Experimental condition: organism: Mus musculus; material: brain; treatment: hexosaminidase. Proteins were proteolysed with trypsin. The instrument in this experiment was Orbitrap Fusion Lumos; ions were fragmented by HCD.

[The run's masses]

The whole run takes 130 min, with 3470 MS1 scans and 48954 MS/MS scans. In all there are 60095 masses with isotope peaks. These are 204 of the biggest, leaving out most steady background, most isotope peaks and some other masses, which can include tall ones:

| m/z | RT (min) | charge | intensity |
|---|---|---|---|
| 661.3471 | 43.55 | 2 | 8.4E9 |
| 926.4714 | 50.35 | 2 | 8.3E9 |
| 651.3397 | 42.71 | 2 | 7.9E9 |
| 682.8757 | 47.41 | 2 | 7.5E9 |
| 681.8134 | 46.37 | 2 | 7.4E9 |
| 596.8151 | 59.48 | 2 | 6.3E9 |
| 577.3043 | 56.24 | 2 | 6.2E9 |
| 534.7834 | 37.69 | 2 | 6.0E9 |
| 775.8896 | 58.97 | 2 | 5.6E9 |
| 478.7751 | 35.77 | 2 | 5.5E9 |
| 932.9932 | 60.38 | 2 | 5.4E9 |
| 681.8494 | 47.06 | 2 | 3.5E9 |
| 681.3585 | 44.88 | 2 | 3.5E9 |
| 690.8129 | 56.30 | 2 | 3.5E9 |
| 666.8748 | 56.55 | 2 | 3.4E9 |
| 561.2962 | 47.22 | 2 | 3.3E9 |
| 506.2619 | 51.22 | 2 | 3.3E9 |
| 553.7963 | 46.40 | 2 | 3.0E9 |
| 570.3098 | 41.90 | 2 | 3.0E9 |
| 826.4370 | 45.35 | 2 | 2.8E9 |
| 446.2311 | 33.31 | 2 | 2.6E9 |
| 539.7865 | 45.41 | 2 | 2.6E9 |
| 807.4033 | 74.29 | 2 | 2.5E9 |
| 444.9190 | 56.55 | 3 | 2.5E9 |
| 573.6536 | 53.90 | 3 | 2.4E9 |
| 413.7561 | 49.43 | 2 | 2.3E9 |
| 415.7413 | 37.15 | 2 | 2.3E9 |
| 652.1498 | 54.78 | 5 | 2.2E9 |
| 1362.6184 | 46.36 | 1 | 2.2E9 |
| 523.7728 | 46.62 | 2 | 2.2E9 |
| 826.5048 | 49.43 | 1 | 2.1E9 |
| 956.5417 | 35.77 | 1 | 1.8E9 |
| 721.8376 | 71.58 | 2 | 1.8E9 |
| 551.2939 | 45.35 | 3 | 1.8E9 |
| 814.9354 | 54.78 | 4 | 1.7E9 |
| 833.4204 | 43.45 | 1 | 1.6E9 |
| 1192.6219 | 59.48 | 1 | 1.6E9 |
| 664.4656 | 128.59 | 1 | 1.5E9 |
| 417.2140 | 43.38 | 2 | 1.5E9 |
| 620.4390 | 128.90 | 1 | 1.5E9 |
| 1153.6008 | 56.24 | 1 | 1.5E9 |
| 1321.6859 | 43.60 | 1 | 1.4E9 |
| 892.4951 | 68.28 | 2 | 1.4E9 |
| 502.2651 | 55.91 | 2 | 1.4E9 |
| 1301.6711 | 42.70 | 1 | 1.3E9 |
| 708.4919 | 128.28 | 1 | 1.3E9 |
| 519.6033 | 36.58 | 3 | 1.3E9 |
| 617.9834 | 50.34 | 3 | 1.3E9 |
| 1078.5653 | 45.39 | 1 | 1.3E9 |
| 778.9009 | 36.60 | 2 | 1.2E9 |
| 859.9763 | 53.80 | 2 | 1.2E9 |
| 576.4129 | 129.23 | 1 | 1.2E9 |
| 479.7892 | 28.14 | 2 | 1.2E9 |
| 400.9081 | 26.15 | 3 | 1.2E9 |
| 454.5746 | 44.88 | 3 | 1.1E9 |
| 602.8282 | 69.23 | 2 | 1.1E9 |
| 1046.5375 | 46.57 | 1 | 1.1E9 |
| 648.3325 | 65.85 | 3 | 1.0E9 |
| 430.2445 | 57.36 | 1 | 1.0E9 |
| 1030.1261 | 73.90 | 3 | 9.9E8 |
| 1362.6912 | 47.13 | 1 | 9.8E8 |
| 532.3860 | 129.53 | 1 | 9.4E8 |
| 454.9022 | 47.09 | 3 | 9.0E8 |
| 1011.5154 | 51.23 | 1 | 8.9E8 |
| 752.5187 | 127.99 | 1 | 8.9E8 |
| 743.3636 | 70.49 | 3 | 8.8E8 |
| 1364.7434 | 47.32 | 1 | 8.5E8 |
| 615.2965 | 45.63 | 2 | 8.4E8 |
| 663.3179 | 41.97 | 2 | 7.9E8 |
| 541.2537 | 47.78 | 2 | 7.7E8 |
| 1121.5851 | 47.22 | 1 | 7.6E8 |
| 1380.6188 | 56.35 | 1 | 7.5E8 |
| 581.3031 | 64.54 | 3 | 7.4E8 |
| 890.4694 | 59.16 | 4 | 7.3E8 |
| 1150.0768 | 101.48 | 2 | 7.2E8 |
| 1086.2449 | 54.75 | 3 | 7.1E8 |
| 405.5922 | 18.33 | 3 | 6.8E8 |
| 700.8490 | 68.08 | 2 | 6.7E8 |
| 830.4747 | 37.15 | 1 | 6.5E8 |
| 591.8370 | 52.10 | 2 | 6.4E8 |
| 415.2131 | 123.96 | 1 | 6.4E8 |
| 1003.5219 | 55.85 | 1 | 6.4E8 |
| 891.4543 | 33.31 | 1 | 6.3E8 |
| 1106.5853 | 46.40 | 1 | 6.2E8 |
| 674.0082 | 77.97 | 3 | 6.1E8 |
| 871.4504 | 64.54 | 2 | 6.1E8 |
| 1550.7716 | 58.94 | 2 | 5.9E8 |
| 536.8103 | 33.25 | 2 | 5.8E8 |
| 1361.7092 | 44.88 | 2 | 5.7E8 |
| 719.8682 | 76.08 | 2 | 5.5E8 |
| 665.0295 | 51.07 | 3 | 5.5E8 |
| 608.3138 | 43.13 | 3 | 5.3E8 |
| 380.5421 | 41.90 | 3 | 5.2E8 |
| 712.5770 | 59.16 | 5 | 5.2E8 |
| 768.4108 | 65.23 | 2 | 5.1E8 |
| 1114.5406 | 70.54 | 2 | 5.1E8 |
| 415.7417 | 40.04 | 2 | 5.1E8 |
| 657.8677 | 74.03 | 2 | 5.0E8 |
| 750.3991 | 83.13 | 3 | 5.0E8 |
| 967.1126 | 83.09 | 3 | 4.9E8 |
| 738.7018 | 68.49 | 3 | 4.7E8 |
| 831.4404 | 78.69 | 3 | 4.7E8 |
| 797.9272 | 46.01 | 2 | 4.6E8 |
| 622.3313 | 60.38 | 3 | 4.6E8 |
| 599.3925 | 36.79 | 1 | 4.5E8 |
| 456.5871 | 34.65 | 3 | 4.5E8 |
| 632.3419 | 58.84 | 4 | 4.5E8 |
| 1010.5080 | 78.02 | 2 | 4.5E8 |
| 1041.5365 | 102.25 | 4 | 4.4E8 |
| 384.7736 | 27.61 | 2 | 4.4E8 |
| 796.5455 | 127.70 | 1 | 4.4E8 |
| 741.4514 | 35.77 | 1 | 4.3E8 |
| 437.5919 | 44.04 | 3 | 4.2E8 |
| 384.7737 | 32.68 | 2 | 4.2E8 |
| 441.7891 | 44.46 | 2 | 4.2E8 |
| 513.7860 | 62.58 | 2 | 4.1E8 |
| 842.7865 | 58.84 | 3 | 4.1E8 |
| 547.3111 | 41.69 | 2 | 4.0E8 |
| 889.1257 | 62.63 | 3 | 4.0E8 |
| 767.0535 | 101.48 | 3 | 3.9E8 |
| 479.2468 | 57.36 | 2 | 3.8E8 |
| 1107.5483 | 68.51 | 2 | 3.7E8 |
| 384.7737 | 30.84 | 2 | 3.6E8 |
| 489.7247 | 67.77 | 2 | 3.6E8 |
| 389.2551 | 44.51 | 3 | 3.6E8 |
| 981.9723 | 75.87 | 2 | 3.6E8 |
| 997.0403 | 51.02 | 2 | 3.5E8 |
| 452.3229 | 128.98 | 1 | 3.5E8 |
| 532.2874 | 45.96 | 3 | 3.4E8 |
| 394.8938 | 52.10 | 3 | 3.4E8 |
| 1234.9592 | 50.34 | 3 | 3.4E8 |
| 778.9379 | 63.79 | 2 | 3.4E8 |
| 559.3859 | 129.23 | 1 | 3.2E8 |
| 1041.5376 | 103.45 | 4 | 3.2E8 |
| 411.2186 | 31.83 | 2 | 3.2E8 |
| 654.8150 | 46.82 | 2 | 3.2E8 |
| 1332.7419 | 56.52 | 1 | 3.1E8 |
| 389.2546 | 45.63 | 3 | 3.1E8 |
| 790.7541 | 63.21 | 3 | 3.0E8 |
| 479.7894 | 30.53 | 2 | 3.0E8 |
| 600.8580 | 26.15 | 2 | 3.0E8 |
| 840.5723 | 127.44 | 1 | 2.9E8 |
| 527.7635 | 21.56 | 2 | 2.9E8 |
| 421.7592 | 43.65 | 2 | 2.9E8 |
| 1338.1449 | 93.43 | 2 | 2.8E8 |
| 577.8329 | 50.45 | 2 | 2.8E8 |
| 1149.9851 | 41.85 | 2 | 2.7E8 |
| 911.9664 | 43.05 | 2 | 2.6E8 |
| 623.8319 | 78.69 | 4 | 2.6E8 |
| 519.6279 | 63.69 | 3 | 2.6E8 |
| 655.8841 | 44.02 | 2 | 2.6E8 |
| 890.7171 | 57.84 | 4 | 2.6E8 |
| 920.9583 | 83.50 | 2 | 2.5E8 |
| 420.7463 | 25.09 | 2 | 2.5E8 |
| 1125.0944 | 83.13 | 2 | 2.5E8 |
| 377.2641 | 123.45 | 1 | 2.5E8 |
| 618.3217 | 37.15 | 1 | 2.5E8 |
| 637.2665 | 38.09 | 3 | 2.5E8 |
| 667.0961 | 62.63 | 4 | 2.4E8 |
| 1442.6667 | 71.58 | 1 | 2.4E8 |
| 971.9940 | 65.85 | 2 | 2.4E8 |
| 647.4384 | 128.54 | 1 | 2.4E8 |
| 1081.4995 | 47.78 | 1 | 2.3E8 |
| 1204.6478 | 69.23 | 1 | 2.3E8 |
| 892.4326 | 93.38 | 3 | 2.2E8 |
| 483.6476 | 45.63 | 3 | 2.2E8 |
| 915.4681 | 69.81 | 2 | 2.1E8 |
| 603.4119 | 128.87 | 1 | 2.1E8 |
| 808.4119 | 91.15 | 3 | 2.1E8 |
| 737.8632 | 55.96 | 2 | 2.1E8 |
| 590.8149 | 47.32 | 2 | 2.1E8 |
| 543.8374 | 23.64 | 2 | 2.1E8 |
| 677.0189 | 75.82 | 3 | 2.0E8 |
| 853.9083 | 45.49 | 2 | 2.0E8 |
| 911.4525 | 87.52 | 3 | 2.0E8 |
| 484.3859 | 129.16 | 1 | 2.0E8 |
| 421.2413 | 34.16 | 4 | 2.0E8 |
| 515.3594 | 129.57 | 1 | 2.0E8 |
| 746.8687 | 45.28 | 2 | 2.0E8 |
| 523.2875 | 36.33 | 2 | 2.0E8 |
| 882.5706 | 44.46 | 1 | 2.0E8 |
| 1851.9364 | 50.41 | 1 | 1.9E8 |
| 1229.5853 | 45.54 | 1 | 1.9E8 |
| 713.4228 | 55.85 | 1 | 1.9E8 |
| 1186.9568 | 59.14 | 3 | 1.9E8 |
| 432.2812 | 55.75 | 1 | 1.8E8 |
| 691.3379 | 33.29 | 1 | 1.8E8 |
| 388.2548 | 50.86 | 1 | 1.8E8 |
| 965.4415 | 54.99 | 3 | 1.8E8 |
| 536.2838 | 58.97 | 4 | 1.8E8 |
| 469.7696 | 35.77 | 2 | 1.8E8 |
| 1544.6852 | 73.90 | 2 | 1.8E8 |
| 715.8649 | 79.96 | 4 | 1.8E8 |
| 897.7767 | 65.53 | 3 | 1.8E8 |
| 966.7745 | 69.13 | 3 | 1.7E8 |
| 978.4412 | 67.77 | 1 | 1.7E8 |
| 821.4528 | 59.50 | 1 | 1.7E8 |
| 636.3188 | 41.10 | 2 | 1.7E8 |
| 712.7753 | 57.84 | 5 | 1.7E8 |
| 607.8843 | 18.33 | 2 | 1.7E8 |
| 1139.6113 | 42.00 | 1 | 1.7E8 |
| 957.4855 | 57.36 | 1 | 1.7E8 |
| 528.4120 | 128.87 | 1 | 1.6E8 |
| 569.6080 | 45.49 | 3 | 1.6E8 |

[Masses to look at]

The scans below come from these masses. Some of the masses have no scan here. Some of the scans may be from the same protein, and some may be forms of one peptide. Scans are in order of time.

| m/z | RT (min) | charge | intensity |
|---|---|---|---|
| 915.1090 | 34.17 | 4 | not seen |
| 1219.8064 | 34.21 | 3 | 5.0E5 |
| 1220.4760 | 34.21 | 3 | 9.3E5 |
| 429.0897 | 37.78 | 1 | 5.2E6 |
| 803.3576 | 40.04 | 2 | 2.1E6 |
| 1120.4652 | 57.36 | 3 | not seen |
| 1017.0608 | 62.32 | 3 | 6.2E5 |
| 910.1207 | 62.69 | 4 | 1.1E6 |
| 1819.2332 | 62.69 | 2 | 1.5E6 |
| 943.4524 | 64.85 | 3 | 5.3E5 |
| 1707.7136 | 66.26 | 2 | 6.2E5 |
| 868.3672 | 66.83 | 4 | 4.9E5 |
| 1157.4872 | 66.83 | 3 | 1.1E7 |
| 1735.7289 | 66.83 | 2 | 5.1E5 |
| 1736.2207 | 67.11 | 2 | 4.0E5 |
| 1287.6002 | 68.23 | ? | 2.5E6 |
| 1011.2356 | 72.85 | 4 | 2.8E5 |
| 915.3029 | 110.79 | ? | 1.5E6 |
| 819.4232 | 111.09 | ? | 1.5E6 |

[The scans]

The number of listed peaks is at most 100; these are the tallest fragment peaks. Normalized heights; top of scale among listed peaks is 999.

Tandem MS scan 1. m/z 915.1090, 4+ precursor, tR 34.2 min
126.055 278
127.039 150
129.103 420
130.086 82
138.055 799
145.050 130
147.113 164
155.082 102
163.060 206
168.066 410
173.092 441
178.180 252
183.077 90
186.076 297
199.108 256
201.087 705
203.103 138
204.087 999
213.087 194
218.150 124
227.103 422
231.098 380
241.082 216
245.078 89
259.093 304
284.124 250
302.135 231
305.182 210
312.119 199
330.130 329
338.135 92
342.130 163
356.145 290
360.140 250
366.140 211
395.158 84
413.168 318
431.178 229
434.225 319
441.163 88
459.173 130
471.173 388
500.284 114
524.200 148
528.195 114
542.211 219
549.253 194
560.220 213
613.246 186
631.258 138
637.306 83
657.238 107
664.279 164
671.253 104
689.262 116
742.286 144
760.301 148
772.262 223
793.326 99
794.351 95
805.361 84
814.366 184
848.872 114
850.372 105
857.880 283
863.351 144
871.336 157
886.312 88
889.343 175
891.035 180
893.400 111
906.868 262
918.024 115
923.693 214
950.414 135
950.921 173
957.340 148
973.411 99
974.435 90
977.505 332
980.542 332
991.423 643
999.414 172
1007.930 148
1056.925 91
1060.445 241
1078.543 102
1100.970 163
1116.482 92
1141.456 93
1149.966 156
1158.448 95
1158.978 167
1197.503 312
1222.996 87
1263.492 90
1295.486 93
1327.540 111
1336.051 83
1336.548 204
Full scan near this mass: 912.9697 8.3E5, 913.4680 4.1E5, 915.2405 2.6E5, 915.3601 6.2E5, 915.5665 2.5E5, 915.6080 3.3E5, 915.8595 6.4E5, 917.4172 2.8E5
Fragment assignments: 147.113 y1+ | 218.150 y2+ | 305.182 y3+ | 434.225 y4+ | 549.253 y5+ | 664.279 y6+ | 793.326 y7+ | 991.423 y9+ | 1295.486 y11+ | 863.351 y16++ | 906.868 y17++ | 999.414 y19++ | 1056.925 y20++ | 1149.966 y22++ | 923.693 y26+++ | 201.087 b2+ | 302.135 b3+ | 431.178 b4+ | 560.220 b5+ | 631.258 b6+ | 760.301 b7+ | 889.343 b8+ | 129.103 y1-H2O+ | 130.086 y1-NH3+ | 973.411 y9-H2O+ | 1060.445 y10-H3PO4+ | 1197.503 y11-H3PO4+ | 814.366 y16-H3PO4++ | 857.880 y17-H3PO4++ | 893.400 y18-H3PO4++ | 950.414 y19-H3PO4++ | 1007.930 y20-H3PO4++ | 1100.970 y22-H3PO4++ | 1222.996 y24-H3PO4++ | 1336.051 y26-H3PO4++ | 183.077 b2-H2O+ | 284.124 b3-H2O+ | 413.168 b4-H2O+ | 542.211 b5-H2O+ | 613.246 b6-H2O+ | 742.286 b7-H2O+ | 871.336 b8-H2O+ | 173.092 a2+ | 199.108 int. PT | 203.103 int. ET-CO | 213.087 int. ET-H2O | 227.103 int. EP | 231.098 int. ET | 241.082 int. EE-H2O | 245.078 int. ED | 259.093 int. EE | 312.119 int. EEA-H2O | 330.130 int. EEA | 338.135 int. EEP-H2O | 342.130 int. ETE-H2O | 356.145 int. EEP | 360.140 int. ETE | 459.173 int. EEAE | 471.173 int. PEED | 528.195 int. PEEDG | 657.238 int. PEEDGE | 950.921 y19-H3PO4++ iso1 | 1336.548 y26-H3PO4++ iso1
Shortlist:
1) AETEEAEEPEEDGEDNASGSASKHS(+79.97)PTEDDESAK [confident]

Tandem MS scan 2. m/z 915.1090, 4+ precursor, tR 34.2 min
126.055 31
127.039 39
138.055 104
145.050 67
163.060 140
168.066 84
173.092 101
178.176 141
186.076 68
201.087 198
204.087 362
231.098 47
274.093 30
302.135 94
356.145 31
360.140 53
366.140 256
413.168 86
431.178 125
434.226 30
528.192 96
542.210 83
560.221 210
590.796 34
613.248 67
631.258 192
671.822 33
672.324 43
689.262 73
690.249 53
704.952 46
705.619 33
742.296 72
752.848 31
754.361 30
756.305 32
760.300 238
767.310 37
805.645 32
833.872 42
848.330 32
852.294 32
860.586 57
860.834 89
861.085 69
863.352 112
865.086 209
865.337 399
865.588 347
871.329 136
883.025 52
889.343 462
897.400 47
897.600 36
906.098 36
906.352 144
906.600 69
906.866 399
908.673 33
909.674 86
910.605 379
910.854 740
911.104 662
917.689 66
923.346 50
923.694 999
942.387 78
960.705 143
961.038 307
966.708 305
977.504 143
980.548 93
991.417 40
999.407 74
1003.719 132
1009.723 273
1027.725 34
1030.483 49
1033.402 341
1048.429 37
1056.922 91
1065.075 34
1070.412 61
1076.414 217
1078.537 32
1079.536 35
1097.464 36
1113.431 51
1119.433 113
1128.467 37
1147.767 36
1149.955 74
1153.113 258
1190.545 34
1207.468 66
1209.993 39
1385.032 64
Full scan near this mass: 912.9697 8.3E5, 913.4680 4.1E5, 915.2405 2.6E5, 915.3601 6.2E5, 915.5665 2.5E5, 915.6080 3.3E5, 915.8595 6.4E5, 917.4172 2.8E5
The same precursor as scan 1 and at about the same time. Recurring here: scan 1's y4+, y9+, y16++, y17++, y19++, y20++, y22++ and y26+++.
Fragment assignments: 434.226 y4+ | 991.417 y9+ | 863.352 y16++ | 906.866 y17++ | 942.387 y18++ | 999.407 y19++ | 1056.922 y20++ | 704.952 y20+++ | 1149.955 y22++ | 1207.468 y23++ | 848.330 y24+++ | 1385.032 y26++ | 923.694 y26+++ | 966.708 y27+++ | 1009.723 y28+++ | 1033.402 y29+++ | 1076.414 y30+++ | 1119.433 y31+++ | 1153.113 y32+++ | 865.086 y32++++ | 201.087 b2+ | 302.135 b3+ | 431.178 b4+ | 560.221 b5+ | 631.258 b6+ | 760.300 b7+ | 889.343 b8+ | 413.168 b4-H2O+ | 542.210 b5-H2O+ | 613.248 b6-H2O+ | 742.296 b7-H2O+ | 871.329 b8-H2O+ | 173.092 a2+ | 910.605 parent-H2O++++ | 910.854 parent-NH3++++ | 231.098 int. ET | 356.145 int. EEP | 360.140 int. ETE | 528.192 int. PEEDG | 865.337 y32++++ iso1 | 865.588 y32++++ iso2 | 911.104 parent-NH3++++ iso1
Shortlist:
1) AETEEAEEPEEDGEDNASGSASKHS(+79.97)PTEDDESAK [possible]
2) AETEEAEEPEEDGEDNASGS(+79.97)ASKHSPTEDDESAK [unlikely]
3) AETEEAEEPEEDGEDNASGSAS(+79.97)KHSPTEDDESAK [unlikely]

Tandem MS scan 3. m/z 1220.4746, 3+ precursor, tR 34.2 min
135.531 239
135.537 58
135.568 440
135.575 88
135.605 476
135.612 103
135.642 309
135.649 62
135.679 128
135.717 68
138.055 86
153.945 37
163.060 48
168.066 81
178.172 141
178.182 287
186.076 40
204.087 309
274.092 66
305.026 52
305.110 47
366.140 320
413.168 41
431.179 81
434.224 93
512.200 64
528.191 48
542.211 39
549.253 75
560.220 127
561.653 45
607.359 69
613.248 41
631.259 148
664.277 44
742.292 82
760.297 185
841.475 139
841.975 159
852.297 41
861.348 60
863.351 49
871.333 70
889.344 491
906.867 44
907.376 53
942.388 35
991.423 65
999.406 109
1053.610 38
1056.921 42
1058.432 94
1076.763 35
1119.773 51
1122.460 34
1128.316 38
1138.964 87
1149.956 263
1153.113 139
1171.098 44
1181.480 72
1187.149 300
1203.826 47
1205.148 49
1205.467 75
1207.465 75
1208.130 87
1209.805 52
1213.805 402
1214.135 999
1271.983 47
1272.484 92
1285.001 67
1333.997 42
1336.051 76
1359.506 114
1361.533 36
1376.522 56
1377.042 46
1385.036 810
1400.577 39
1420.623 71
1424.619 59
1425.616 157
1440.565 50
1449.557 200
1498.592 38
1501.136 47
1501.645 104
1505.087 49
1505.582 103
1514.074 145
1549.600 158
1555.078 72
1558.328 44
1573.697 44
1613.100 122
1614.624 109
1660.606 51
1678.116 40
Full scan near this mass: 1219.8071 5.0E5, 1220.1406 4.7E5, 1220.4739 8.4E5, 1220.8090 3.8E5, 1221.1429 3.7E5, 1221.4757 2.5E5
Fragment assignments: 434.224 y4+ | 549.253 y5+ | 664.277 y6+ | 991.423 y9+ | 863.351 y16++ | 906.867 y17++ | 942.388 y18++ | 999.406 y19++ | 1056.921 y20++ | 1149.956 y22++ | 1207.465 y23++ | 1271.983 y24++ | 1385.036 y26++ | 1449.557 y27++ | 1514.074 y28++ | 1549.600 y29++ | 1153.113 y32+++ | 431.179 b4+ | 560.220 b5+ | 631.259 b6+ | 760.297 b7+ | 889.344 b8+ | 1359.506 b12+ | 1660.606 b15+ | 1333.997 b25++ | 1555.078 b29++ | 1336.051 y26-H3PO4++ | 1376.522 y26-NH3++ | 1400.577 y27-H3PO4++ | 1440.565 y27-H2O++ | 1505.087 y28-H2O++ | 1505.582 y28-NH3++ | 413.168 b4-H2O+ | 542.211 b5-H2O+ | 613.248 b6-H2O+ | 742.292 b7-H2O+ | 871.333 b8-H2O+ | 1285.001 b25-H3PO4++ | 861.348 a8+ | 1187.149 parent-H3PO4+++ | 1213.805 parent-H2O+++ | 1214.135 parent-NH3+++ | 528.191 int. PEEDG | 907.376 y17++ iso1 | 1272.484 y24++ iso1
Shortlist:
1) AETEEAEEPEEDGEDNASGSASKHS(+79.97)PTEDDESAK isolated at M+2 [likely]
2) AETEEAEEPEEDGEDNASGSAS(+79.97)KHSPTEDDESAK isolated at M+2 [unlikely]
3) AETEEAEEPEEDGEDNASGS(+79.97)ASKHSPTEDDESAK isolated at M+2 [unlikely]

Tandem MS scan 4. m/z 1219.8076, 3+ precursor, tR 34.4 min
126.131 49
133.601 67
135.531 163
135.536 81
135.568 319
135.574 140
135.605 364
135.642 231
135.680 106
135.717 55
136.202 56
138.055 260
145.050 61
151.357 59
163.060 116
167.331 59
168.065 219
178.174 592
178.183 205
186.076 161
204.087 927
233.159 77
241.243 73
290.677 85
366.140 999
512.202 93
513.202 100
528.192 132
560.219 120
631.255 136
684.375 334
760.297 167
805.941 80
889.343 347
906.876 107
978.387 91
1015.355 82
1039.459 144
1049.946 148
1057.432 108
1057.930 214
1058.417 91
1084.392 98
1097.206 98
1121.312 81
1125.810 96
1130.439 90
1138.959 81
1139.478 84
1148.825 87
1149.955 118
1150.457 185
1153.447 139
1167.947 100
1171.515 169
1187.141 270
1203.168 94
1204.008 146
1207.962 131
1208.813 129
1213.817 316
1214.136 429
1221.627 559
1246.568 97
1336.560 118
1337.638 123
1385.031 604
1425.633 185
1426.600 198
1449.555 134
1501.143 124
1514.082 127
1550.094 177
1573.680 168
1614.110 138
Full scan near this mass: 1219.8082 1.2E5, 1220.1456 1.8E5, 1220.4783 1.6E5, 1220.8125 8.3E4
Fragment assignments: 906.876 y17++ | 1149.955 y22++ | 1385.031 y26++ | 1449.555 y27++ | 1514.082 y28++ | 1614.110 y30++ | 560.219 b5+ | 631.255 b6+ | 760.297 b7+ | 889.343 b8+ | 1187.141 parent-H3PO4+++ | 1214.136 parent-NH3+++ | 528.192 int. PEEDG | 1150.457 y22++ iso1
Shortlist:
1) AETEEAEEPEEDGEDNASGSASKHS(+79.97)PTEDDESAK [unlikely]
2) AETEEAEEPEEDGEDNASGSASKHSPTEDDES(+79.97)AK [unlikely]
3) AETEEAEEPEEDGEDNASGSASKHSPT(+79.97)EDDESAK [unlikely]

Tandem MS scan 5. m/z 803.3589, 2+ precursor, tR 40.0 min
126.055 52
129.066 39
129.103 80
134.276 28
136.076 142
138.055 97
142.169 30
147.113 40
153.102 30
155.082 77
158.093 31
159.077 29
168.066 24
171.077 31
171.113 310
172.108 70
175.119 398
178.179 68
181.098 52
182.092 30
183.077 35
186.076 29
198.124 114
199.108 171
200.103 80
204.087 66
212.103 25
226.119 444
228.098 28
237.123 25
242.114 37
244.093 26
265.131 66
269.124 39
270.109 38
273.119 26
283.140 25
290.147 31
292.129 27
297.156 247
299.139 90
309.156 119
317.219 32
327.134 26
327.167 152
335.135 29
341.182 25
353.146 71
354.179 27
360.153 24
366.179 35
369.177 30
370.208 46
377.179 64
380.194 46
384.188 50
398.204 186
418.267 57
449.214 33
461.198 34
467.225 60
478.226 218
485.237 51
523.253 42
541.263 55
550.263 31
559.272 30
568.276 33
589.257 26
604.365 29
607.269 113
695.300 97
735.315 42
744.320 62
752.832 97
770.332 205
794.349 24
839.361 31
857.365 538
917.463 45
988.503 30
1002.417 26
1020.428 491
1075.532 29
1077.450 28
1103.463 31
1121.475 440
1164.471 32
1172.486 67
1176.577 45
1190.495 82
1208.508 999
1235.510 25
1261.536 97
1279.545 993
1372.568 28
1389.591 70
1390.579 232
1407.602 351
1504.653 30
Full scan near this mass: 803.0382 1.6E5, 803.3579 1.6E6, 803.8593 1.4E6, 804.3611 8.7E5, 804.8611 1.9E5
Fragment assignments: 175.119 y1+ | 290.147 y2+ | 377.179 y3+ | 478.226 y4+ | 607.269 y5+ | 770.332 y6+ | 857.365 y7+ | 1020.428 y8+ | 1121.475 y9+ | 1208.508 y10+ | 1279.545 y11+ | 1407.602 y12+ | 1504.653 y13+ | 752.832 y13++ | 199.108 b2+ | 327.167 b3+ | 398.204 b4+ | 485.237 b5+ | 158.093 y1-NH3+ | 273.119 y2-NH3+ | 360.153 y3-NH3+ | 461.198 y4-NH3+ | 589.257 y5-H2O+ | 839.361 y7-H2O+ | 1002.417 y8-H2O+ | 1103.463 y9-H2O+ | 1190.495 y10-H2O+ | 1261.536 y11-H2O+ | 1389.591 y12-H2O+ | 1390.579 y12-NH3+ | 695.300 y12-H2O++ | 744.320 y13-NH3++ | 181.098 b2-H2O+ | 309.156 b3-H2O+ | 380.194 b4-H2O+ | 467.225 b5-H2O+ | 568.276 b6-H2O+ | 171.113 a2+ | 370.208 a4+ | 794.349 parent-H2O++ | 159.077 int. AS | 172.108 int. QA-CO | 198.124 int. PQ-CO | 200.103 int. QA | 226.119 int. PQ | 297.156 int. PQA | 384.188 int. PQAS | 136.076 immonium Y
Shortlist:
1) TPQASTYSYETSDR [confident]

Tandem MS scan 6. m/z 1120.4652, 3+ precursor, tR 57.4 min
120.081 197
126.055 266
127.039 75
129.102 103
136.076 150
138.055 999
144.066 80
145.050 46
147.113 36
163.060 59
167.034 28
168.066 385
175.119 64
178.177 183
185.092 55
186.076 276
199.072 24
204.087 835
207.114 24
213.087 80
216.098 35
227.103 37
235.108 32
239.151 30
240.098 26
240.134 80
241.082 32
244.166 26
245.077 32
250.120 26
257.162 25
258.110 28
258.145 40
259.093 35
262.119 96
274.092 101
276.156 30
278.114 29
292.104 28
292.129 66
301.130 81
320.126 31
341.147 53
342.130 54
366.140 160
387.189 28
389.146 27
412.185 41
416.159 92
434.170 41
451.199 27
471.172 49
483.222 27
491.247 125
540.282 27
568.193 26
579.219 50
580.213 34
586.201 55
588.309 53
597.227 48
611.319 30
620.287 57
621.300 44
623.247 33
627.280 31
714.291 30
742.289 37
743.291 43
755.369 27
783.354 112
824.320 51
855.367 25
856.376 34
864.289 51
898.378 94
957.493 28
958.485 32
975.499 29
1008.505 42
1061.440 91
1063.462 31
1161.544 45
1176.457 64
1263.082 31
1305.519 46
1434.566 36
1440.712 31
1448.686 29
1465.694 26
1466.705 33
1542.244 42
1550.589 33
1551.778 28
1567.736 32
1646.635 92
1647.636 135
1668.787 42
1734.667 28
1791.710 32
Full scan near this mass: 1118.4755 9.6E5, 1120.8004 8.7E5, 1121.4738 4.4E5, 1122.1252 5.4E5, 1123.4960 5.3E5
Fragment assignments: 147.113 y1+ | 276.156 y2+ | 491.247 y4+ | 620.287 y5+ | 783.354 y6+ | 898.378 y7+ | 1061.440 y8+ | 1176.457 y9+ | 1305.519 y10+ | 1434.566 y11+ | 1646.635 y13+ | 320.126 b3+ | 434.170 b4+ | 597.227 b5+ | 129.102 y1-H2O+ | 258.145 y2-H2O+ | 387.189 y3-NH3+ | 416.159 b4-H2O+ | 579.219 b5-H2O+ | 580.213 b5-NH3+ | 292.129 a3+ | 216.098 int. AGS | 341.147 int. PEN | 342.130 int. PDE | 412.185 int. PENA | 471.172 int. PDEE | 483.222 int. PENAA | 586.201 int. PDEED | 120.081 immonium F | 136.076 immonium Y | 1647.636 y13+ iso1
Shortlist:
1) GDFNYAYQKPENAAGSPDEEDYDYESQEK [confident]

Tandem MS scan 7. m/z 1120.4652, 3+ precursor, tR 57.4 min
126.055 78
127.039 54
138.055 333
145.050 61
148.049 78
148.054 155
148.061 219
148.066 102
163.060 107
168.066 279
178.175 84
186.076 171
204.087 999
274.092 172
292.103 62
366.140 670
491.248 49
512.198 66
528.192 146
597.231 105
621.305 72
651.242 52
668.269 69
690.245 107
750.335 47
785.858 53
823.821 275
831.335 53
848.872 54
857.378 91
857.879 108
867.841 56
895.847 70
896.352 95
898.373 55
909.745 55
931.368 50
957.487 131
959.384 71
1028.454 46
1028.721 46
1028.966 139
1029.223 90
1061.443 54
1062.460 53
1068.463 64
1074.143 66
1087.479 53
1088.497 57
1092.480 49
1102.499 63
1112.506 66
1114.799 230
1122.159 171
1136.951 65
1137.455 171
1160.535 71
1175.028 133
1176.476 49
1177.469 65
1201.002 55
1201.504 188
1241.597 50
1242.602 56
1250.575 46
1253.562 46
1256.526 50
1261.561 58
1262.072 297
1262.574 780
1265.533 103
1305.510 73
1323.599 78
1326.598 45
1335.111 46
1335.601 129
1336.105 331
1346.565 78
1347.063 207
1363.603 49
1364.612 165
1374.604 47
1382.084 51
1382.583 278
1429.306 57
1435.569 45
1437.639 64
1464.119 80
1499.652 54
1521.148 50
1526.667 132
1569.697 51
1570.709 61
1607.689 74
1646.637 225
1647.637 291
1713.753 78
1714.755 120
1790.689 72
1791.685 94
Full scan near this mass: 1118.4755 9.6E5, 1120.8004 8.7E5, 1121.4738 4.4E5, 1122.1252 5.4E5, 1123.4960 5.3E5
Same precursor as scan 6 and at about the same time. The peaks in common include that scan's b5+, y4+, y7+, y8+, y9+, y10+ and y13+.
Fragment assignments: 491.248 y4+ | 898.373 y7+ | 1061.443 y8+ | 1176.476 y9+ | 1305.510 y10+ | 1646.637 y13+ | 823.821 y13++ | 1790.689 y15+ | 895.847 y15++ | 931.368 y16++ | 1136.951 y20++ | 1201.002 y21++ | 1346.565 y23++ | 1382.084 y24++ | 597.231 b5+ | 668.269 b6+ | 831.335 b7+ | 959.384 b8+ | 1087.479 b9+ | 1569.697 b14+ | 1713.753 b16+ | 857.378 b16++ | 1256.526 y22-NH3++ | 651.242 b6-NH3+ | 848.872 b16-NH3++ | 1114.799 parent-NH3+++ | 857.879 b16++ iso1 | 896.352 y15++ iso1 | 1137.455 y20++ iso1 | 1177.469 y9+ iso1 | 1347.063 y23++ iso1 | 1570.709 b14+ iso1 | 1647.637 y13+ iso1 | 1714.755 b16+ iso1 | 1791.685 y15+ iso1
Shortlist:
1) GDFNYAYQKPENAAGSPDEEDYDYESQEK [probable]

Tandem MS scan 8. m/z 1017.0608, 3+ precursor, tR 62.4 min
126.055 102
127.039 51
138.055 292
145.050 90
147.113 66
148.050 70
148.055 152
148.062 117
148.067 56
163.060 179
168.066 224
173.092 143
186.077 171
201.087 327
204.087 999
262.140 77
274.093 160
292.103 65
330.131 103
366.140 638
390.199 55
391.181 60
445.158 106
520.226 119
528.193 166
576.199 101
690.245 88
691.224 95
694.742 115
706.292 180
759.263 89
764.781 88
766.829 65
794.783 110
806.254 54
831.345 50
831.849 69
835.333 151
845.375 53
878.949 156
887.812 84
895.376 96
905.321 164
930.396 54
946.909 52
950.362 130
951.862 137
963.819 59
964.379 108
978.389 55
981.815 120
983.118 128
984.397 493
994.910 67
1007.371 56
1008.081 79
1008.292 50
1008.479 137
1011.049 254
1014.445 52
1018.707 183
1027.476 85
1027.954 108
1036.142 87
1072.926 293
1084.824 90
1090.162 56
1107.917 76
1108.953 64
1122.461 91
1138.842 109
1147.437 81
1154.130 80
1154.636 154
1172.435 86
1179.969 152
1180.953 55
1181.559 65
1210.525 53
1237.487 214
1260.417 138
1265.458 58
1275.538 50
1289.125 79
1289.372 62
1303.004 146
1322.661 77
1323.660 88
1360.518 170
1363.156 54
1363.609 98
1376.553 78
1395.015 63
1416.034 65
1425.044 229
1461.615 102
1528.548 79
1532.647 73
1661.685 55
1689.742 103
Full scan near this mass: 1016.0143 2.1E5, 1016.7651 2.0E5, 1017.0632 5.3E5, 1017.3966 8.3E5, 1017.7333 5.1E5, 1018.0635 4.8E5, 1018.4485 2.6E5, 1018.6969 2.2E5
Fragment assignments: 147.113 y1+ | 262.140 y2+ | 391.181 y3+ | 520.226 y4+ | 706.292 y6+ | 835.333 y7+ | 964.379 y8+ | 1260.417 y10+ | 694.742 y11++ | 759.263 y12++ | 794.783 y13++ | 887.812 y15++ | 951.862 y16++ | 1072.926 y18++ | 1122.461 y19++ | 1179.969 y20++ | 1237.487 y21++ | 1303.004 y22++ | 1360.518 y23++ | 1425.044 y24++ | 950.362 y24+++ | 201.087 b2+ | 330.131 b3+ | 445.158 b4+ | 576.199 b5+ | 691.224 b6+ | 806.254 b7+ | 905.321 b8+ | 1147.437 b10+ | 1275.538 b11+ | 1461.615 b13+ | 1532.647 b14+ | 766.829 b14++ | 1661.685 b15+ | 831.345 b15++ | 895.376 b16++ | 1107.917 b19++ | 1172.435 b20++ | 1007.371 y17-H2O++ | 1416.034 y24-H2O++ | 173.092 a2+ | 984.397 parent-H3PO4+++ | 1011.049 parent-H2O+++ | 831.849 b15++ iso1
Shortlist:
1) AEEDMDDVLEKGEAEQS(+79.97)EEEGEEEDK [confident]

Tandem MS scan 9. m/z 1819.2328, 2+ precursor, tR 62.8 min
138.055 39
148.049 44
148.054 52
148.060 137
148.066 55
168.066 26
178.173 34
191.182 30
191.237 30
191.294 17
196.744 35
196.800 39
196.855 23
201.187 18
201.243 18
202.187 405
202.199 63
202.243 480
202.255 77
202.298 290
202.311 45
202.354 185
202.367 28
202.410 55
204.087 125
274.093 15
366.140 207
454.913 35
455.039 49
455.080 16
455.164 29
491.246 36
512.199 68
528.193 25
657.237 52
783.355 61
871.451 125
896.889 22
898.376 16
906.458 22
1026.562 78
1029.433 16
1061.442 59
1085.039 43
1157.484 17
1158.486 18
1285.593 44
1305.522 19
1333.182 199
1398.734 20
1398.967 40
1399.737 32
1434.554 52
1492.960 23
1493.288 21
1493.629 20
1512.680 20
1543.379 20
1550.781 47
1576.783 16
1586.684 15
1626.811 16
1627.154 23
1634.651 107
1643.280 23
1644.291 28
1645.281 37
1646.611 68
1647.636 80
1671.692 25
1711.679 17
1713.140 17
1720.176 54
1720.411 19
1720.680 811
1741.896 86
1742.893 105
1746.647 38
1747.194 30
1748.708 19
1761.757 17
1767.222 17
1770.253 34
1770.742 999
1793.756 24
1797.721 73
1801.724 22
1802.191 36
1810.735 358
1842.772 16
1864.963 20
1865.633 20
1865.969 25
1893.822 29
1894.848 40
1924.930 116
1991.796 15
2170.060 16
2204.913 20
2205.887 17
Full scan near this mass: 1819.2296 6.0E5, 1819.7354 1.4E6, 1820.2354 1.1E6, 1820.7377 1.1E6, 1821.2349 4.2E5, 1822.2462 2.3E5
Compared with scan 6, the neutral mass is about 278.08 Da heavier. The peaks in common include scan 6's y4+, y6+, y7+, y8+, y10+, y11+ and y13+.
Fragment assignments: 491.246 y4+ | 783.355 y6+ | 898.376 y7+ | 1061.442 y8+ | 1305.522 y10+ | 1434.554 y11+ | 1646.611 y13+ | 1720.176 y29++ | 1029.433 b9+ | 1157.484 b10+ | 1285.593 b11+ | 1991.796 b18+ | 1711.679 y29-NH3++ | 1893.822 b18-H3PO4+ | 1770.253 parent-H3PO4++ | 1810.735 parent-NH3++ | 1158.486 b10+ iso1
Shortlist:
1) TPGDFNYAYQKPENAAGS(+79.97)PDEEDYDYESQEK [probable]

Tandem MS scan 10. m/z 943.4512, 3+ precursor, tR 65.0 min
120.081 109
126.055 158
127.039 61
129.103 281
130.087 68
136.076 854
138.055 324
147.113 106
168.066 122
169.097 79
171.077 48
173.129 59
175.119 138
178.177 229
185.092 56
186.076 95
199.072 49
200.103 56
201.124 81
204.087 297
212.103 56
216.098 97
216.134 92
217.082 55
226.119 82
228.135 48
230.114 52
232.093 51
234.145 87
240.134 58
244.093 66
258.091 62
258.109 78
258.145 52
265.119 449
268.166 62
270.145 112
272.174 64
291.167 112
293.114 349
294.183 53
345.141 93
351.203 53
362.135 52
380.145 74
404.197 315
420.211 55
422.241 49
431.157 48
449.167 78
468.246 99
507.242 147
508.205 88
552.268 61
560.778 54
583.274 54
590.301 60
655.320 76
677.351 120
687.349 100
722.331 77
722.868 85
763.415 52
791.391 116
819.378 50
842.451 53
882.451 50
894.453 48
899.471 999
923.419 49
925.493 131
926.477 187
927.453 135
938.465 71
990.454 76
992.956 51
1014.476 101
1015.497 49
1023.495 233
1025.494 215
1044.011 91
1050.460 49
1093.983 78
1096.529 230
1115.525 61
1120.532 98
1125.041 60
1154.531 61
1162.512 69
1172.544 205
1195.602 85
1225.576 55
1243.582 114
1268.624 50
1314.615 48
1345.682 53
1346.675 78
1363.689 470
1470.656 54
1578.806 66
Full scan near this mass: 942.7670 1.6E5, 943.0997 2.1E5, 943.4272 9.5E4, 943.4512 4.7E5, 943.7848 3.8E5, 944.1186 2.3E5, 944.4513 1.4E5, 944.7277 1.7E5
Fragment assignments: 147.113 y1+ | 234.145 y2+ | 291.167 y3+ | 420.211 y4+ | 507.242 y5+ | 677.351 y7+ | 791.391 y8+ | 938.465 y9+ | 1025.494 y10+ | 1096.529 y11+ | 1195.602 y12+ | 1363.689 y14+ | 1578.806 y16+ | 1125.041 y21++ | 1268.624 y24++ | 293.114 b2+ | 380.145 b3+ | 129.103 y1-H2O+ | 130.087 y1-NH3+ | 216.134 y2-H2O+ | 1345.682 y14-H2O+ | 927.453 y18-NH3++ | 362.135 b3-H2O+ | 449.167 b4-H2O+ | 265.119 a2+ | 240.134 int. VAS-H2O | 258.145 int. VAS | 268.166 int. PAV | 345.141 int. SQE | 508.205 int. YSQE | 120.081 immonium F | 136.076 immonium Y | 1346.675 y14-H2O+ iso1
Shortlist:
1) YESSLYSQEYSKPAVASFNGLSEGSK [confident]

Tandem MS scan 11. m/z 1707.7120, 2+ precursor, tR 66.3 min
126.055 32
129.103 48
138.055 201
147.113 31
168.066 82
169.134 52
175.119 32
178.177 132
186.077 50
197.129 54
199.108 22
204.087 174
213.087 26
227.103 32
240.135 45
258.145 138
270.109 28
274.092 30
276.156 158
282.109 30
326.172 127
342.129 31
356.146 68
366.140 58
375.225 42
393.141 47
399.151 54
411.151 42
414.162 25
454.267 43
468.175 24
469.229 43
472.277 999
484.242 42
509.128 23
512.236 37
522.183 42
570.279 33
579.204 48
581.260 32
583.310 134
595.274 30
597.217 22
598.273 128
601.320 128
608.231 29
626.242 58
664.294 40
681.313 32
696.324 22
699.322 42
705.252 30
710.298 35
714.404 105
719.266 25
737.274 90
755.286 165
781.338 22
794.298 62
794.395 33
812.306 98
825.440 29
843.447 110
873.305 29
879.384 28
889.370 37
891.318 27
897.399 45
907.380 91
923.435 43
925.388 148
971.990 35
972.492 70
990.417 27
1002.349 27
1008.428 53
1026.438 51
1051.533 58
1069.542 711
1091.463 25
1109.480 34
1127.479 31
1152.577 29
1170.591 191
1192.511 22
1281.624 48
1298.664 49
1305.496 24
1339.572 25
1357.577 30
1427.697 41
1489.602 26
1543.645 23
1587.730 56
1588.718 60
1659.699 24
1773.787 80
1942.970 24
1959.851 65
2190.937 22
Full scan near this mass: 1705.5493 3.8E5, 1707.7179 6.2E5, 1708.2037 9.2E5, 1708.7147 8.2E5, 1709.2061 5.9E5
Fragment assignments: 147.113 y1+ | 276.156 y2+ | 375.225 y3+ | 472.277 y4+ | 601.320 y5+ | 714.404 y6+ | 843.447 y7+ | 972.492 y8+ | 1069.542 y9+ | 1170.591 y10+ | 1427.697 y12+ | 1587.730 y13+ | 1773.787 y15+ | 1959.851 y17+ | 129.103 y1-H2O+ | 258.145 y2-H2O+ | 454.267 y4-H2O+ | 583.310 y5-H2O+ | 825.440 y7-H2O+ | 1051.533 y9-H2O+ | 1152.577 y10-H2O+ | 1281.624 y11-NH3+ | 414.162 b5-H3PO4+ | 626.242 b7-H3PO4+ | 755.286 b8-H3PO4+ | 812.306 b9-H3PO4+ | 925.388 b10-H3PO4+ | 1026.438 b11-H3PO4+ | 1127.479 b12-H3PO4+ | 1357.577 b14-H3PO4+ | 1543.645 b16-H3PO4+ | 169.134 int. PV-CO | 197.129 int. PV | 199.108 int. TP | 213.087 int. PD | 227.103 int. PE | 326.172 int. EPV | 342.129 int. PDE | 356.146 int. PEE | 399.151 int. PDEG | 469.229 int. PEEL | 509.128 int. ES(+79.97)PD | 512.236 int. PDEGI | 598.273 int. PEELE
Shortlist:
1) GSAES(+79.97)PDEGITTTEGEGEC(+57.02)EQTPEELEPVEK [probable]

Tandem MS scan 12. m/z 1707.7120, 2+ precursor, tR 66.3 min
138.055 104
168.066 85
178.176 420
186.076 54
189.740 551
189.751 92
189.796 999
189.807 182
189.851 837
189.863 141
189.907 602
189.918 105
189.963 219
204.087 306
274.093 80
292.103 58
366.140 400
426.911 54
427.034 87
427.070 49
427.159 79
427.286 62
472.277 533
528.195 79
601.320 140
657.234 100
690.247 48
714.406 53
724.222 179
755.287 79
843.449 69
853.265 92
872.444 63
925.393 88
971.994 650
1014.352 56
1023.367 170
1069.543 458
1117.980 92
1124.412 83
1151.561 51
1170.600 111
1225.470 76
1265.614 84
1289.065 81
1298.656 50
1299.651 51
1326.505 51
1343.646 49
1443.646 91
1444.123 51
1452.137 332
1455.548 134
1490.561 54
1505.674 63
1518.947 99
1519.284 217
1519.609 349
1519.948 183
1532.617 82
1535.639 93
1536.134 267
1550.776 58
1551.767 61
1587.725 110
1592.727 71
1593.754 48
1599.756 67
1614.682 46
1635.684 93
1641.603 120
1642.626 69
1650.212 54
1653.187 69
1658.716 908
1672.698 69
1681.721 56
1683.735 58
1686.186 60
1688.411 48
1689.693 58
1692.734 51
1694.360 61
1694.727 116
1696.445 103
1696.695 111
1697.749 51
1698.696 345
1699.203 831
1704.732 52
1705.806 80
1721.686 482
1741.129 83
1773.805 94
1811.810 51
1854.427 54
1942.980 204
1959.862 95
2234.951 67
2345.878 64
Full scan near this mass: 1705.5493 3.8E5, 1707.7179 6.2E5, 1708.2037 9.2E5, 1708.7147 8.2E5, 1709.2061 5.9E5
Fragment assignments: no assignments
Shortlist: no peptide assigned

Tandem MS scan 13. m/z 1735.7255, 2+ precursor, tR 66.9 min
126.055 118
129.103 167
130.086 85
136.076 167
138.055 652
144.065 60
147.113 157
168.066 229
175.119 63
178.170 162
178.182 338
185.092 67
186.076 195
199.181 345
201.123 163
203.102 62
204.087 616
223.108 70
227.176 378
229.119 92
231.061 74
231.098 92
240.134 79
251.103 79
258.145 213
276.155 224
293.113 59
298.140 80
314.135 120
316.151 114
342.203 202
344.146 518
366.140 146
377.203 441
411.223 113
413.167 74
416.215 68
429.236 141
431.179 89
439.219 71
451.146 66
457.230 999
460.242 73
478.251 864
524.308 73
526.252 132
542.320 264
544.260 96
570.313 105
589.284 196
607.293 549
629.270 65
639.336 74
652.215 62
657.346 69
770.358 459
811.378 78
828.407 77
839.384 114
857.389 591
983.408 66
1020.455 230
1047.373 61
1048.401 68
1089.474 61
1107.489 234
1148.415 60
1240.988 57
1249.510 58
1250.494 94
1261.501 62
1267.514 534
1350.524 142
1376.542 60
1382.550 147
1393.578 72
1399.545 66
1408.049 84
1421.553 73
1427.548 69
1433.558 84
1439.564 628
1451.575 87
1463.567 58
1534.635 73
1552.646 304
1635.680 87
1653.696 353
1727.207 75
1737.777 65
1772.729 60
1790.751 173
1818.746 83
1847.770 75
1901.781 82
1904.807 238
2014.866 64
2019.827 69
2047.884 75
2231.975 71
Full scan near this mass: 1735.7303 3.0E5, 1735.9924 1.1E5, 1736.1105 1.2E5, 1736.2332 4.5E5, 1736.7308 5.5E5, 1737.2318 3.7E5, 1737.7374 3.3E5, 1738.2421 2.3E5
Fragment assignments: 147.113 y1+ | 276.155 y2+ | 377.203 y3+ | 478.251 y4+ | 607.293 y5+ | 770.358 y6+ | 857.389 y7+ | 1020.455 y8+ | 1107.489 y9+ | 1267.514 y10+ | 1382.550 y11+ | 1439.564 y12+ | 1552.646 y13+ | 1653.696 y14+ | 1790.751 y15+ | 1847.770 y16+ | 1904.807 y17+ | 2019.827 y18+ | 1350.524 y24++ | 227.176 b2+ | 342.203 b3+ | 457.230 b4+ | 570.313 b5+ | 657.346 b6+ | 828.407 b8+ | 129.103 y1-H2O+ | 130.086 y1-NH3+ | 258.145 y2-H2O+ | 460.242 y4-H2O+ | 589.284 y5-H2O+ | 839.384 y7-H2O+ | 1249.510 y10-H2O+ | 1250.494 y10-NH3+ | 1421.553 y12-H2O+ | 1534.635 y13-H2O+ | 1635.680 y14-H2O+ | 1772.729 y15-H2O+ | 439.219 b4-H2O+ | 639.336 b6-H2O+ | 811.378 b8-NH3+ | 1089.474 b10-NH3+ | 1901.781 b18-NH3+ | 2014.866 b19-NH3+ | 199.181 a2+ | 429.236 a4+ | 542.320 a5+ | 1727.207 parent-NH3++ | 185.092 int. TT-H2O | 201.123 int. IS | 203.102 int. TT | 223.108 int. SY-CO | 229.119 int. LD | 231.061 int. DD | 231.098 int. TE | 251.103 int. SY | 293.113 int. YE | 298.140 int. DIS-H2O | 316.151 int. DIS | 344.146 int. LDD | 431.179 int. DDIS | 451.146 int. GYDD | 136.076 immonium Y
Shortlist:
1) LLDDISNGYDDTEDGGHTLGDC(+57.02)SYSYETTEK [confident]

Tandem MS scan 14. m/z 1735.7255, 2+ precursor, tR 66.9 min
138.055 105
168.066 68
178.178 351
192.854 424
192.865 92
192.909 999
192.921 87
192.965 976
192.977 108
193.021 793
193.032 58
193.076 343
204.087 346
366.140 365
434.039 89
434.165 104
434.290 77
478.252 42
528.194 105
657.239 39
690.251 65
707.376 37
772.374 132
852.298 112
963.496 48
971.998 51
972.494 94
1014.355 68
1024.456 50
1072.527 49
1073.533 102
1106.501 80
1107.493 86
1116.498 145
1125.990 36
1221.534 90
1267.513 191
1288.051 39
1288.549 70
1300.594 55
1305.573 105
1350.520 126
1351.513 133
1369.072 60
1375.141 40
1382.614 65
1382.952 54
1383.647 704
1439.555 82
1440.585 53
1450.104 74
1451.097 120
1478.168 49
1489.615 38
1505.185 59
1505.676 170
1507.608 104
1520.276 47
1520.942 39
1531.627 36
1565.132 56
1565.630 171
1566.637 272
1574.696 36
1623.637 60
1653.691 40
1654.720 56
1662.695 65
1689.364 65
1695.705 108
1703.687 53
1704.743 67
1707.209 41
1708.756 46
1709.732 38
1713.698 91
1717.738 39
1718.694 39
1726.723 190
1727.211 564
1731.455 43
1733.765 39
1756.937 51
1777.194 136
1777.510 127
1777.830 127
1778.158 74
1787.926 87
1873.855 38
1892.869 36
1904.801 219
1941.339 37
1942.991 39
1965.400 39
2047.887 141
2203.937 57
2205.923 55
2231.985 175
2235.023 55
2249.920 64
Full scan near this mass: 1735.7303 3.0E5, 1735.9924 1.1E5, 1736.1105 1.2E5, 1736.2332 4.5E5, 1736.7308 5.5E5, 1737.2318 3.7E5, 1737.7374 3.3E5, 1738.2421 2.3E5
The same precursor as scan 13 and at about the same time. Shared peaks include scan 13's y4+, y9+, y10+, y12+, y14+, y17+ and y24++.
Fragment assignments: 478.252 y4+ | 1107.493 y9+ | 1267.513 y10+ | 1439.555 y12+ | 1653.691 y14+ | 1904.801 y17+ | 2249.920 y20+ | 1350.520 y24++ | 1507.608 y27++ | 1565.132 y28++ | 1106.501 b10+ | 1221.534 b11+ | 1566.637 b14+ | 1623.637 b15+ | 2203.937 b21+ | 1662.695 b30++ | 1305.573 b12-NH3+ | 1726.723 parent-H2O++ | 1727.211 parent-NH3++ | 1565.630 y28++ iso1
Shortlist:
1) LLDDISNGYDDTEDGGHTLGDC(+57.02)SYSYETTEK [probable]

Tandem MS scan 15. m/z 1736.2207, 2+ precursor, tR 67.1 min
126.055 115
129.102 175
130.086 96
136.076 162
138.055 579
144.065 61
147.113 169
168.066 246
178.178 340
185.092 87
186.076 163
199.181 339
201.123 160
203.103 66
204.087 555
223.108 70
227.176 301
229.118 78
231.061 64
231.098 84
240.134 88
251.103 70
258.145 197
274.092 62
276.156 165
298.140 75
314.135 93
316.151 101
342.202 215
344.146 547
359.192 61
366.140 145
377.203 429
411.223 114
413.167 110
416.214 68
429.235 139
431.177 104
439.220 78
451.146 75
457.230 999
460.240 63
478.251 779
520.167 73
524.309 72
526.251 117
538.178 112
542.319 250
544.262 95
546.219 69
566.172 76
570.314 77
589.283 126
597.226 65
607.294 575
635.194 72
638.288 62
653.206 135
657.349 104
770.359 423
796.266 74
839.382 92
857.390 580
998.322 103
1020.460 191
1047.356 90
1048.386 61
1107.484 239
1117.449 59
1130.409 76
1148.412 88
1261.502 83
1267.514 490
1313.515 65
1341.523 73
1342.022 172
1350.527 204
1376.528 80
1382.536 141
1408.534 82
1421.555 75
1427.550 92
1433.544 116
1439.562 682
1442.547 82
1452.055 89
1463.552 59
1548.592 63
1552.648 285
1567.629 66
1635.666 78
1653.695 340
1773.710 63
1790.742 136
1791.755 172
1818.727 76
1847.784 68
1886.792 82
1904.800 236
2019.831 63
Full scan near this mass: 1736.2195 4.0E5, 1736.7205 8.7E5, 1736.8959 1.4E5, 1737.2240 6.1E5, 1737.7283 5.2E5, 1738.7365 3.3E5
Compared with scan 13, the neutral mass is about 0.99 Da heavier. Shared peaks include scan 13's y12+, y13+, y14+, y15+, y16+, y17+, y18+ and y24++.
Fragment assignments: 147.113 y1+ | 276.156 y2+ | 377.203 y3+ | 478.251 y4+ | 607.294 y5+ | 770.359 y6+ | 857.390 y7+ | 1020.460 y8+ | 1267.514 y10+ | 1382.536 y11+ | 1439.562 y12+ | 1552.648 y13+ | 1653.695 y14+ | 1790.742 y15+ | 1847.784 y16+ | 1904.800 y17+ | 2019.831 y18+ | 1350.527 y24++ | 227.176 b2+ | 342.202 b3+ | 457.230 b4+ | 570.314 b5+ | 657.349 b6+ | 1107.484 b10+ | 1567.629 b14+ | 1818.727 b17+ | 129.102 y1-H2O+ | 130.086 y1-NH3+ | 258.145 y2-H2O+ | 359.192 y3-H2O+ | 460.240 y4-H2O+ | 589.283 y5-H2O+ | 839.382 y7-H2O+ | 1421.555 y12-H2O+ | 1886.792 y17-H2O+ | 1313.515 y23-NH3++ | 1341.523 y24-H2O++ | 1342.022 y24-NH3++ | 1442.547 y26-H2O++ | 439.220 b4-H2O+ | 199.181 a2+ | 429.235 a4+ | 542.319 a5+ | 185.092 int. TT-H2O | 201.123 int. IS | 203.103 int. TT | 223.108 int. SY-CO | 229.118 int. LD | 231.061 int. DD | 231.098 int. TE | 251.103 int. SY | 298.140 int. DIS-H2O | 316.151 int. DIS | 344.146 int. LDD | 431.177 int. DDIS | 451.146 int. N(+0.98)GYD | 136.076 immonium Y | 1791.755 y15+ iso1
Shortlist:
1) LLDDISN(+0.98)GYDDTEDGGHTLGDC(+57.02)SYSYETTEK [probable]

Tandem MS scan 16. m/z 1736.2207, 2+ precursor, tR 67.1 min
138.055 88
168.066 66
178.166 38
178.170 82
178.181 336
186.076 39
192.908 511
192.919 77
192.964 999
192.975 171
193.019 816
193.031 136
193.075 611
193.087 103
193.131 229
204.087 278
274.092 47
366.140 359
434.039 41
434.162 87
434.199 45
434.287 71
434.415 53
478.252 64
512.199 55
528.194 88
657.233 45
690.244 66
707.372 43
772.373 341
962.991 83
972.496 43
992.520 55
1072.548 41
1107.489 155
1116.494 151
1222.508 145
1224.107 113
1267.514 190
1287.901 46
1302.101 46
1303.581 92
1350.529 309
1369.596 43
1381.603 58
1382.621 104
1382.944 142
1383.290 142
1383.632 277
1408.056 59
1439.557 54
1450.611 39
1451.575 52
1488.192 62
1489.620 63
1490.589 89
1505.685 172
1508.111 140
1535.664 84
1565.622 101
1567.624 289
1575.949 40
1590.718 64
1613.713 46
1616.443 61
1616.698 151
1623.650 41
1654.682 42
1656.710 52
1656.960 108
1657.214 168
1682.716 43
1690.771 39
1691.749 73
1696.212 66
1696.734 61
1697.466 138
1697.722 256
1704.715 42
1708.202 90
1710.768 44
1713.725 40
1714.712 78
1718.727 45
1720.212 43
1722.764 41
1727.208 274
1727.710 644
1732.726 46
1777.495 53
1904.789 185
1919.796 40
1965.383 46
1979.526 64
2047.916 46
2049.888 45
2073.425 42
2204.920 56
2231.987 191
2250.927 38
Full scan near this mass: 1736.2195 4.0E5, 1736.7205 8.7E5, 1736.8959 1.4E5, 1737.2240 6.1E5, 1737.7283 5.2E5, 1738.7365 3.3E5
The same precursor as scan 15 and at about the same time. The peaks in common include that scan's b10+, b14+, y4+, y10+, y12+, y17+ and y24++.
Fragment assignments: 478.252 y4+ | 1267.514 y10+ | 1439.557 y12+ | 1904.789 y17+ | 1350.529 y24++ | 1408.056 y25++ | 1451.575 y26++ | 1508.111 y27++ | 1565.622 y28++ | 772.373 b7+ | 1107.489 b10+ | 1222.508 b11+ | 1567.624 b14+ | 1919.796 b18+ | 2204.920 b21+ | 1727.208 parent-H2O++ | 1727.710 parent-NH3++
Shortlist:
1) LLDDISN(+0.98)GYDDTEDGGHTLGDC(+57.02)SYSYETTEK [probable]

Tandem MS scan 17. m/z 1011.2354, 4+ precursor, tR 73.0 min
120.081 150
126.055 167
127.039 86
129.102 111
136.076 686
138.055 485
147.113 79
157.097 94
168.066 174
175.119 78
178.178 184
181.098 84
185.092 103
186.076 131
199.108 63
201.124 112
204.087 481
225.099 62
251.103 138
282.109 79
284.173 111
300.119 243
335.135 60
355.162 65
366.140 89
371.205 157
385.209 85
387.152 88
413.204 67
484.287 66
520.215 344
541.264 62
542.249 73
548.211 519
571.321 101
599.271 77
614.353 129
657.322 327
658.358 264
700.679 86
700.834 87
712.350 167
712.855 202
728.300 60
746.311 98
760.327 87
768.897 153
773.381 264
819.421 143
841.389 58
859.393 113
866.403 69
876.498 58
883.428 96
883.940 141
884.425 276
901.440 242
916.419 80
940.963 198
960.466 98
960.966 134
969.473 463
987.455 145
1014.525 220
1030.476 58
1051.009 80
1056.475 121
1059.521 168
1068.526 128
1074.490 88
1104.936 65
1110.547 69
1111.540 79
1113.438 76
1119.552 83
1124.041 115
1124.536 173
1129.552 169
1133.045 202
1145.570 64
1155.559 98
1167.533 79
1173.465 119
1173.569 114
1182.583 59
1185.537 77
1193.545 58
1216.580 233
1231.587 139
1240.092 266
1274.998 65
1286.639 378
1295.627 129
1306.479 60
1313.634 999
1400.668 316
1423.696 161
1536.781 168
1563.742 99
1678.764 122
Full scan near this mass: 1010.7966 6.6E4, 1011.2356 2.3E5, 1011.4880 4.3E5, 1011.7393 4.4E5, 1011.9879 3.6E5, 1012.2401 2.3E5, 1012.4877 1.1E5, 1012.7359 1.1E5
Fragment assignments: 147.113 y1+ | 284.173 y2+ | 371.205 y3+ | 484.287 y4+ | 571.321 y5+ | 658.358 y6+ | 773.381 y7+ | 901.440 y8+ | 1014.525 y9+ | 1129.552 y10+ | 1216.580 y11+ | 1313.634 y12+ | 657.322 y12++ | 1400.668 y13+ | 700.834 y13++ | 1563.742 y14+ | 1678.764 y15+ | 548.211 b5+ | 746.311 b7+ | 859.393 b8+ | 916.419 b9+ | 987.455 b10+ | 1074.490 b11+ | 1286.639 b13+ | 1423.696 b14+ | 712.350 b14++ | 1536.781 b15+ | 768.897 b15++ | 819.421 b16++ | 883.940 b17++ | 940.963 b18++ | 969.473 b19++ | 1068.526 b21++ | 1133.045 b22++ | 1182.583 b23++ | 1240.092 b24++ | 129.102 y1-H2O+ | 883.428 y8-H2O+ | 1111.540 y10-H2O+ | 1295.627 y12-H2O+ | 728.300 b7-H2O+ | 841.389 b8-H2O+ | 1056.475 b11-H2O+ | 960.466 b19-H2O++ | 960.966 b19-NH3++ | 1059.521 b21-H2O++ | 1124.041 b22-H2O++ | 1124.536 b22-NH3++ | 1231.587 b24-NH3++ | 520.215 a5+ | 157.097 int. SP-CO | 181.098 int. PT-H2O | 185.092 int. SP | 199.108 int. PT | 201.124 int. SL | 225.099 int. SH | 251.103 int. YS | 282.109 int. SPD-H2O | 300.119 int. SPD | 387.152 int. SPSD | 413.204 int. PSDI | 541.264 int. PSDIQ | 542.249 int. PTEVD | 136.076 immonium Y | 712.855 b14++ iso1
Shortlist:
1) (-17.03)-QSPDHPTLGASVLHITENGPTEVDYSPSDIQDSSLSHK [confident]

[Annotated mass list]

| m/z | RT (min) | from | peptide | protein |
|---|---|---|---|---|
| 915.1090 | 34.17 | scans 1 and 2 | AETEEAEEPEEDGEDNASGSASKHS(+79.97)PTEDDESAK | Map1b |
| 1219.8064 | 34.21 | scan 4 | AETEEAEEPEEDGEDNASGSASKHS(+79.97)PTEDDESAK (only a guess) | Map1b, if the peptide is right |
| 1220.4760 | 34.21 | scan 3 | AETEEAEEPEEDGEDNASGSASKHS(+79.97)PTEDDESAK isolated at M+2 (site uncertain) | Map1b |
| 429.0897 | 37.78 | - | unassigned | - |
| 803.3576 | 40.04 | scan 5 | TPQASTYSYETSDR | Map1b |
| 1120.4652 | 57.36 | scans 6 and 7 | GDFNYAYQKPENAAGSPDEEDYDYESQEK | Map1b |
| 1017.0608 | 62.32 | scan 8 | AEEDMDDVLEKGEAEQS(+79.97)EEEGEEEDK | Map1b |
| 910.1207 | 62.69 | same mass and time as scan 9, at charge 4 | TPGDFNYAYQKPENAAGS(+79.97)PDEEDYDYESQEK | Map1b |
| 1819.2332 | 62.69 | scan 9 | TPGDFNYAYQKPENAAGS(+79.97)PDEEDYDYESQEK | Map1b |
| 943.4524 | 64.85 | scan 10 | YESSLYSQEYSKPAVASFNGLSEGSK | Map1b |
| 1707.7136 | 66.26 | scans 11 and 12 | GSAES(+79.97)PDEGITTTEGEGEC(+57.02)EQTPEELEPVEK | Map1b |
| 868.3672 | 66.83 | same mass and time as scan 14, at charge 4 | LLDDISNGYDDTEDGGHTLGDC(+57.02)SYSYETTEK | Map1b |
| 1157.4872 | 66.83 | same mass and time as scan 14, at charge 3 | LLDDISNGYDDTEDGGHTLGDC(+57.02)SYSYETTEK | Map1b |
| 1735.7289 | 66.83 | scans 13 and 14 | LLDDISNGYDDTEDGGHTLGDC(+57.02)SYSYETTEK | Map1b |
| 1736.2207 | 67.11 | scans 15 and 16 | LLDDISN(+0.98)GYDDTEDGGHTLGDC(+57.02)SYSYETTEK | Map1b |
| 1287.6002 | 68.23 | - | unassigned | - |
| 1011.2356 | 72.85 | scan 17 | (-17.03)-QSPDHPTLGASVLHITENGPTEVDYSPSDIQDSSLSHK | Map1b |
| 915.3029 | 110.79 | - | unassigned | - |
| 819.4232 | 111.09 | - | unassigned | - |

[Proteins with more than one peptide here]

- Scans 1, 2, 3, 5, 6, 7, 8, 9, 10, 11, 13, 14, 15, 16 and 17: 9 peptides of Microtubule-associated protein 1B (Map1b, P14873). These scans cover residues 884-914, 943-976, 997-1022, 1162-1187, 1661-1698, 1860-1890, 1979-2009 and 2047-2060 of its 2464 residues. Scan 4 may belong here too.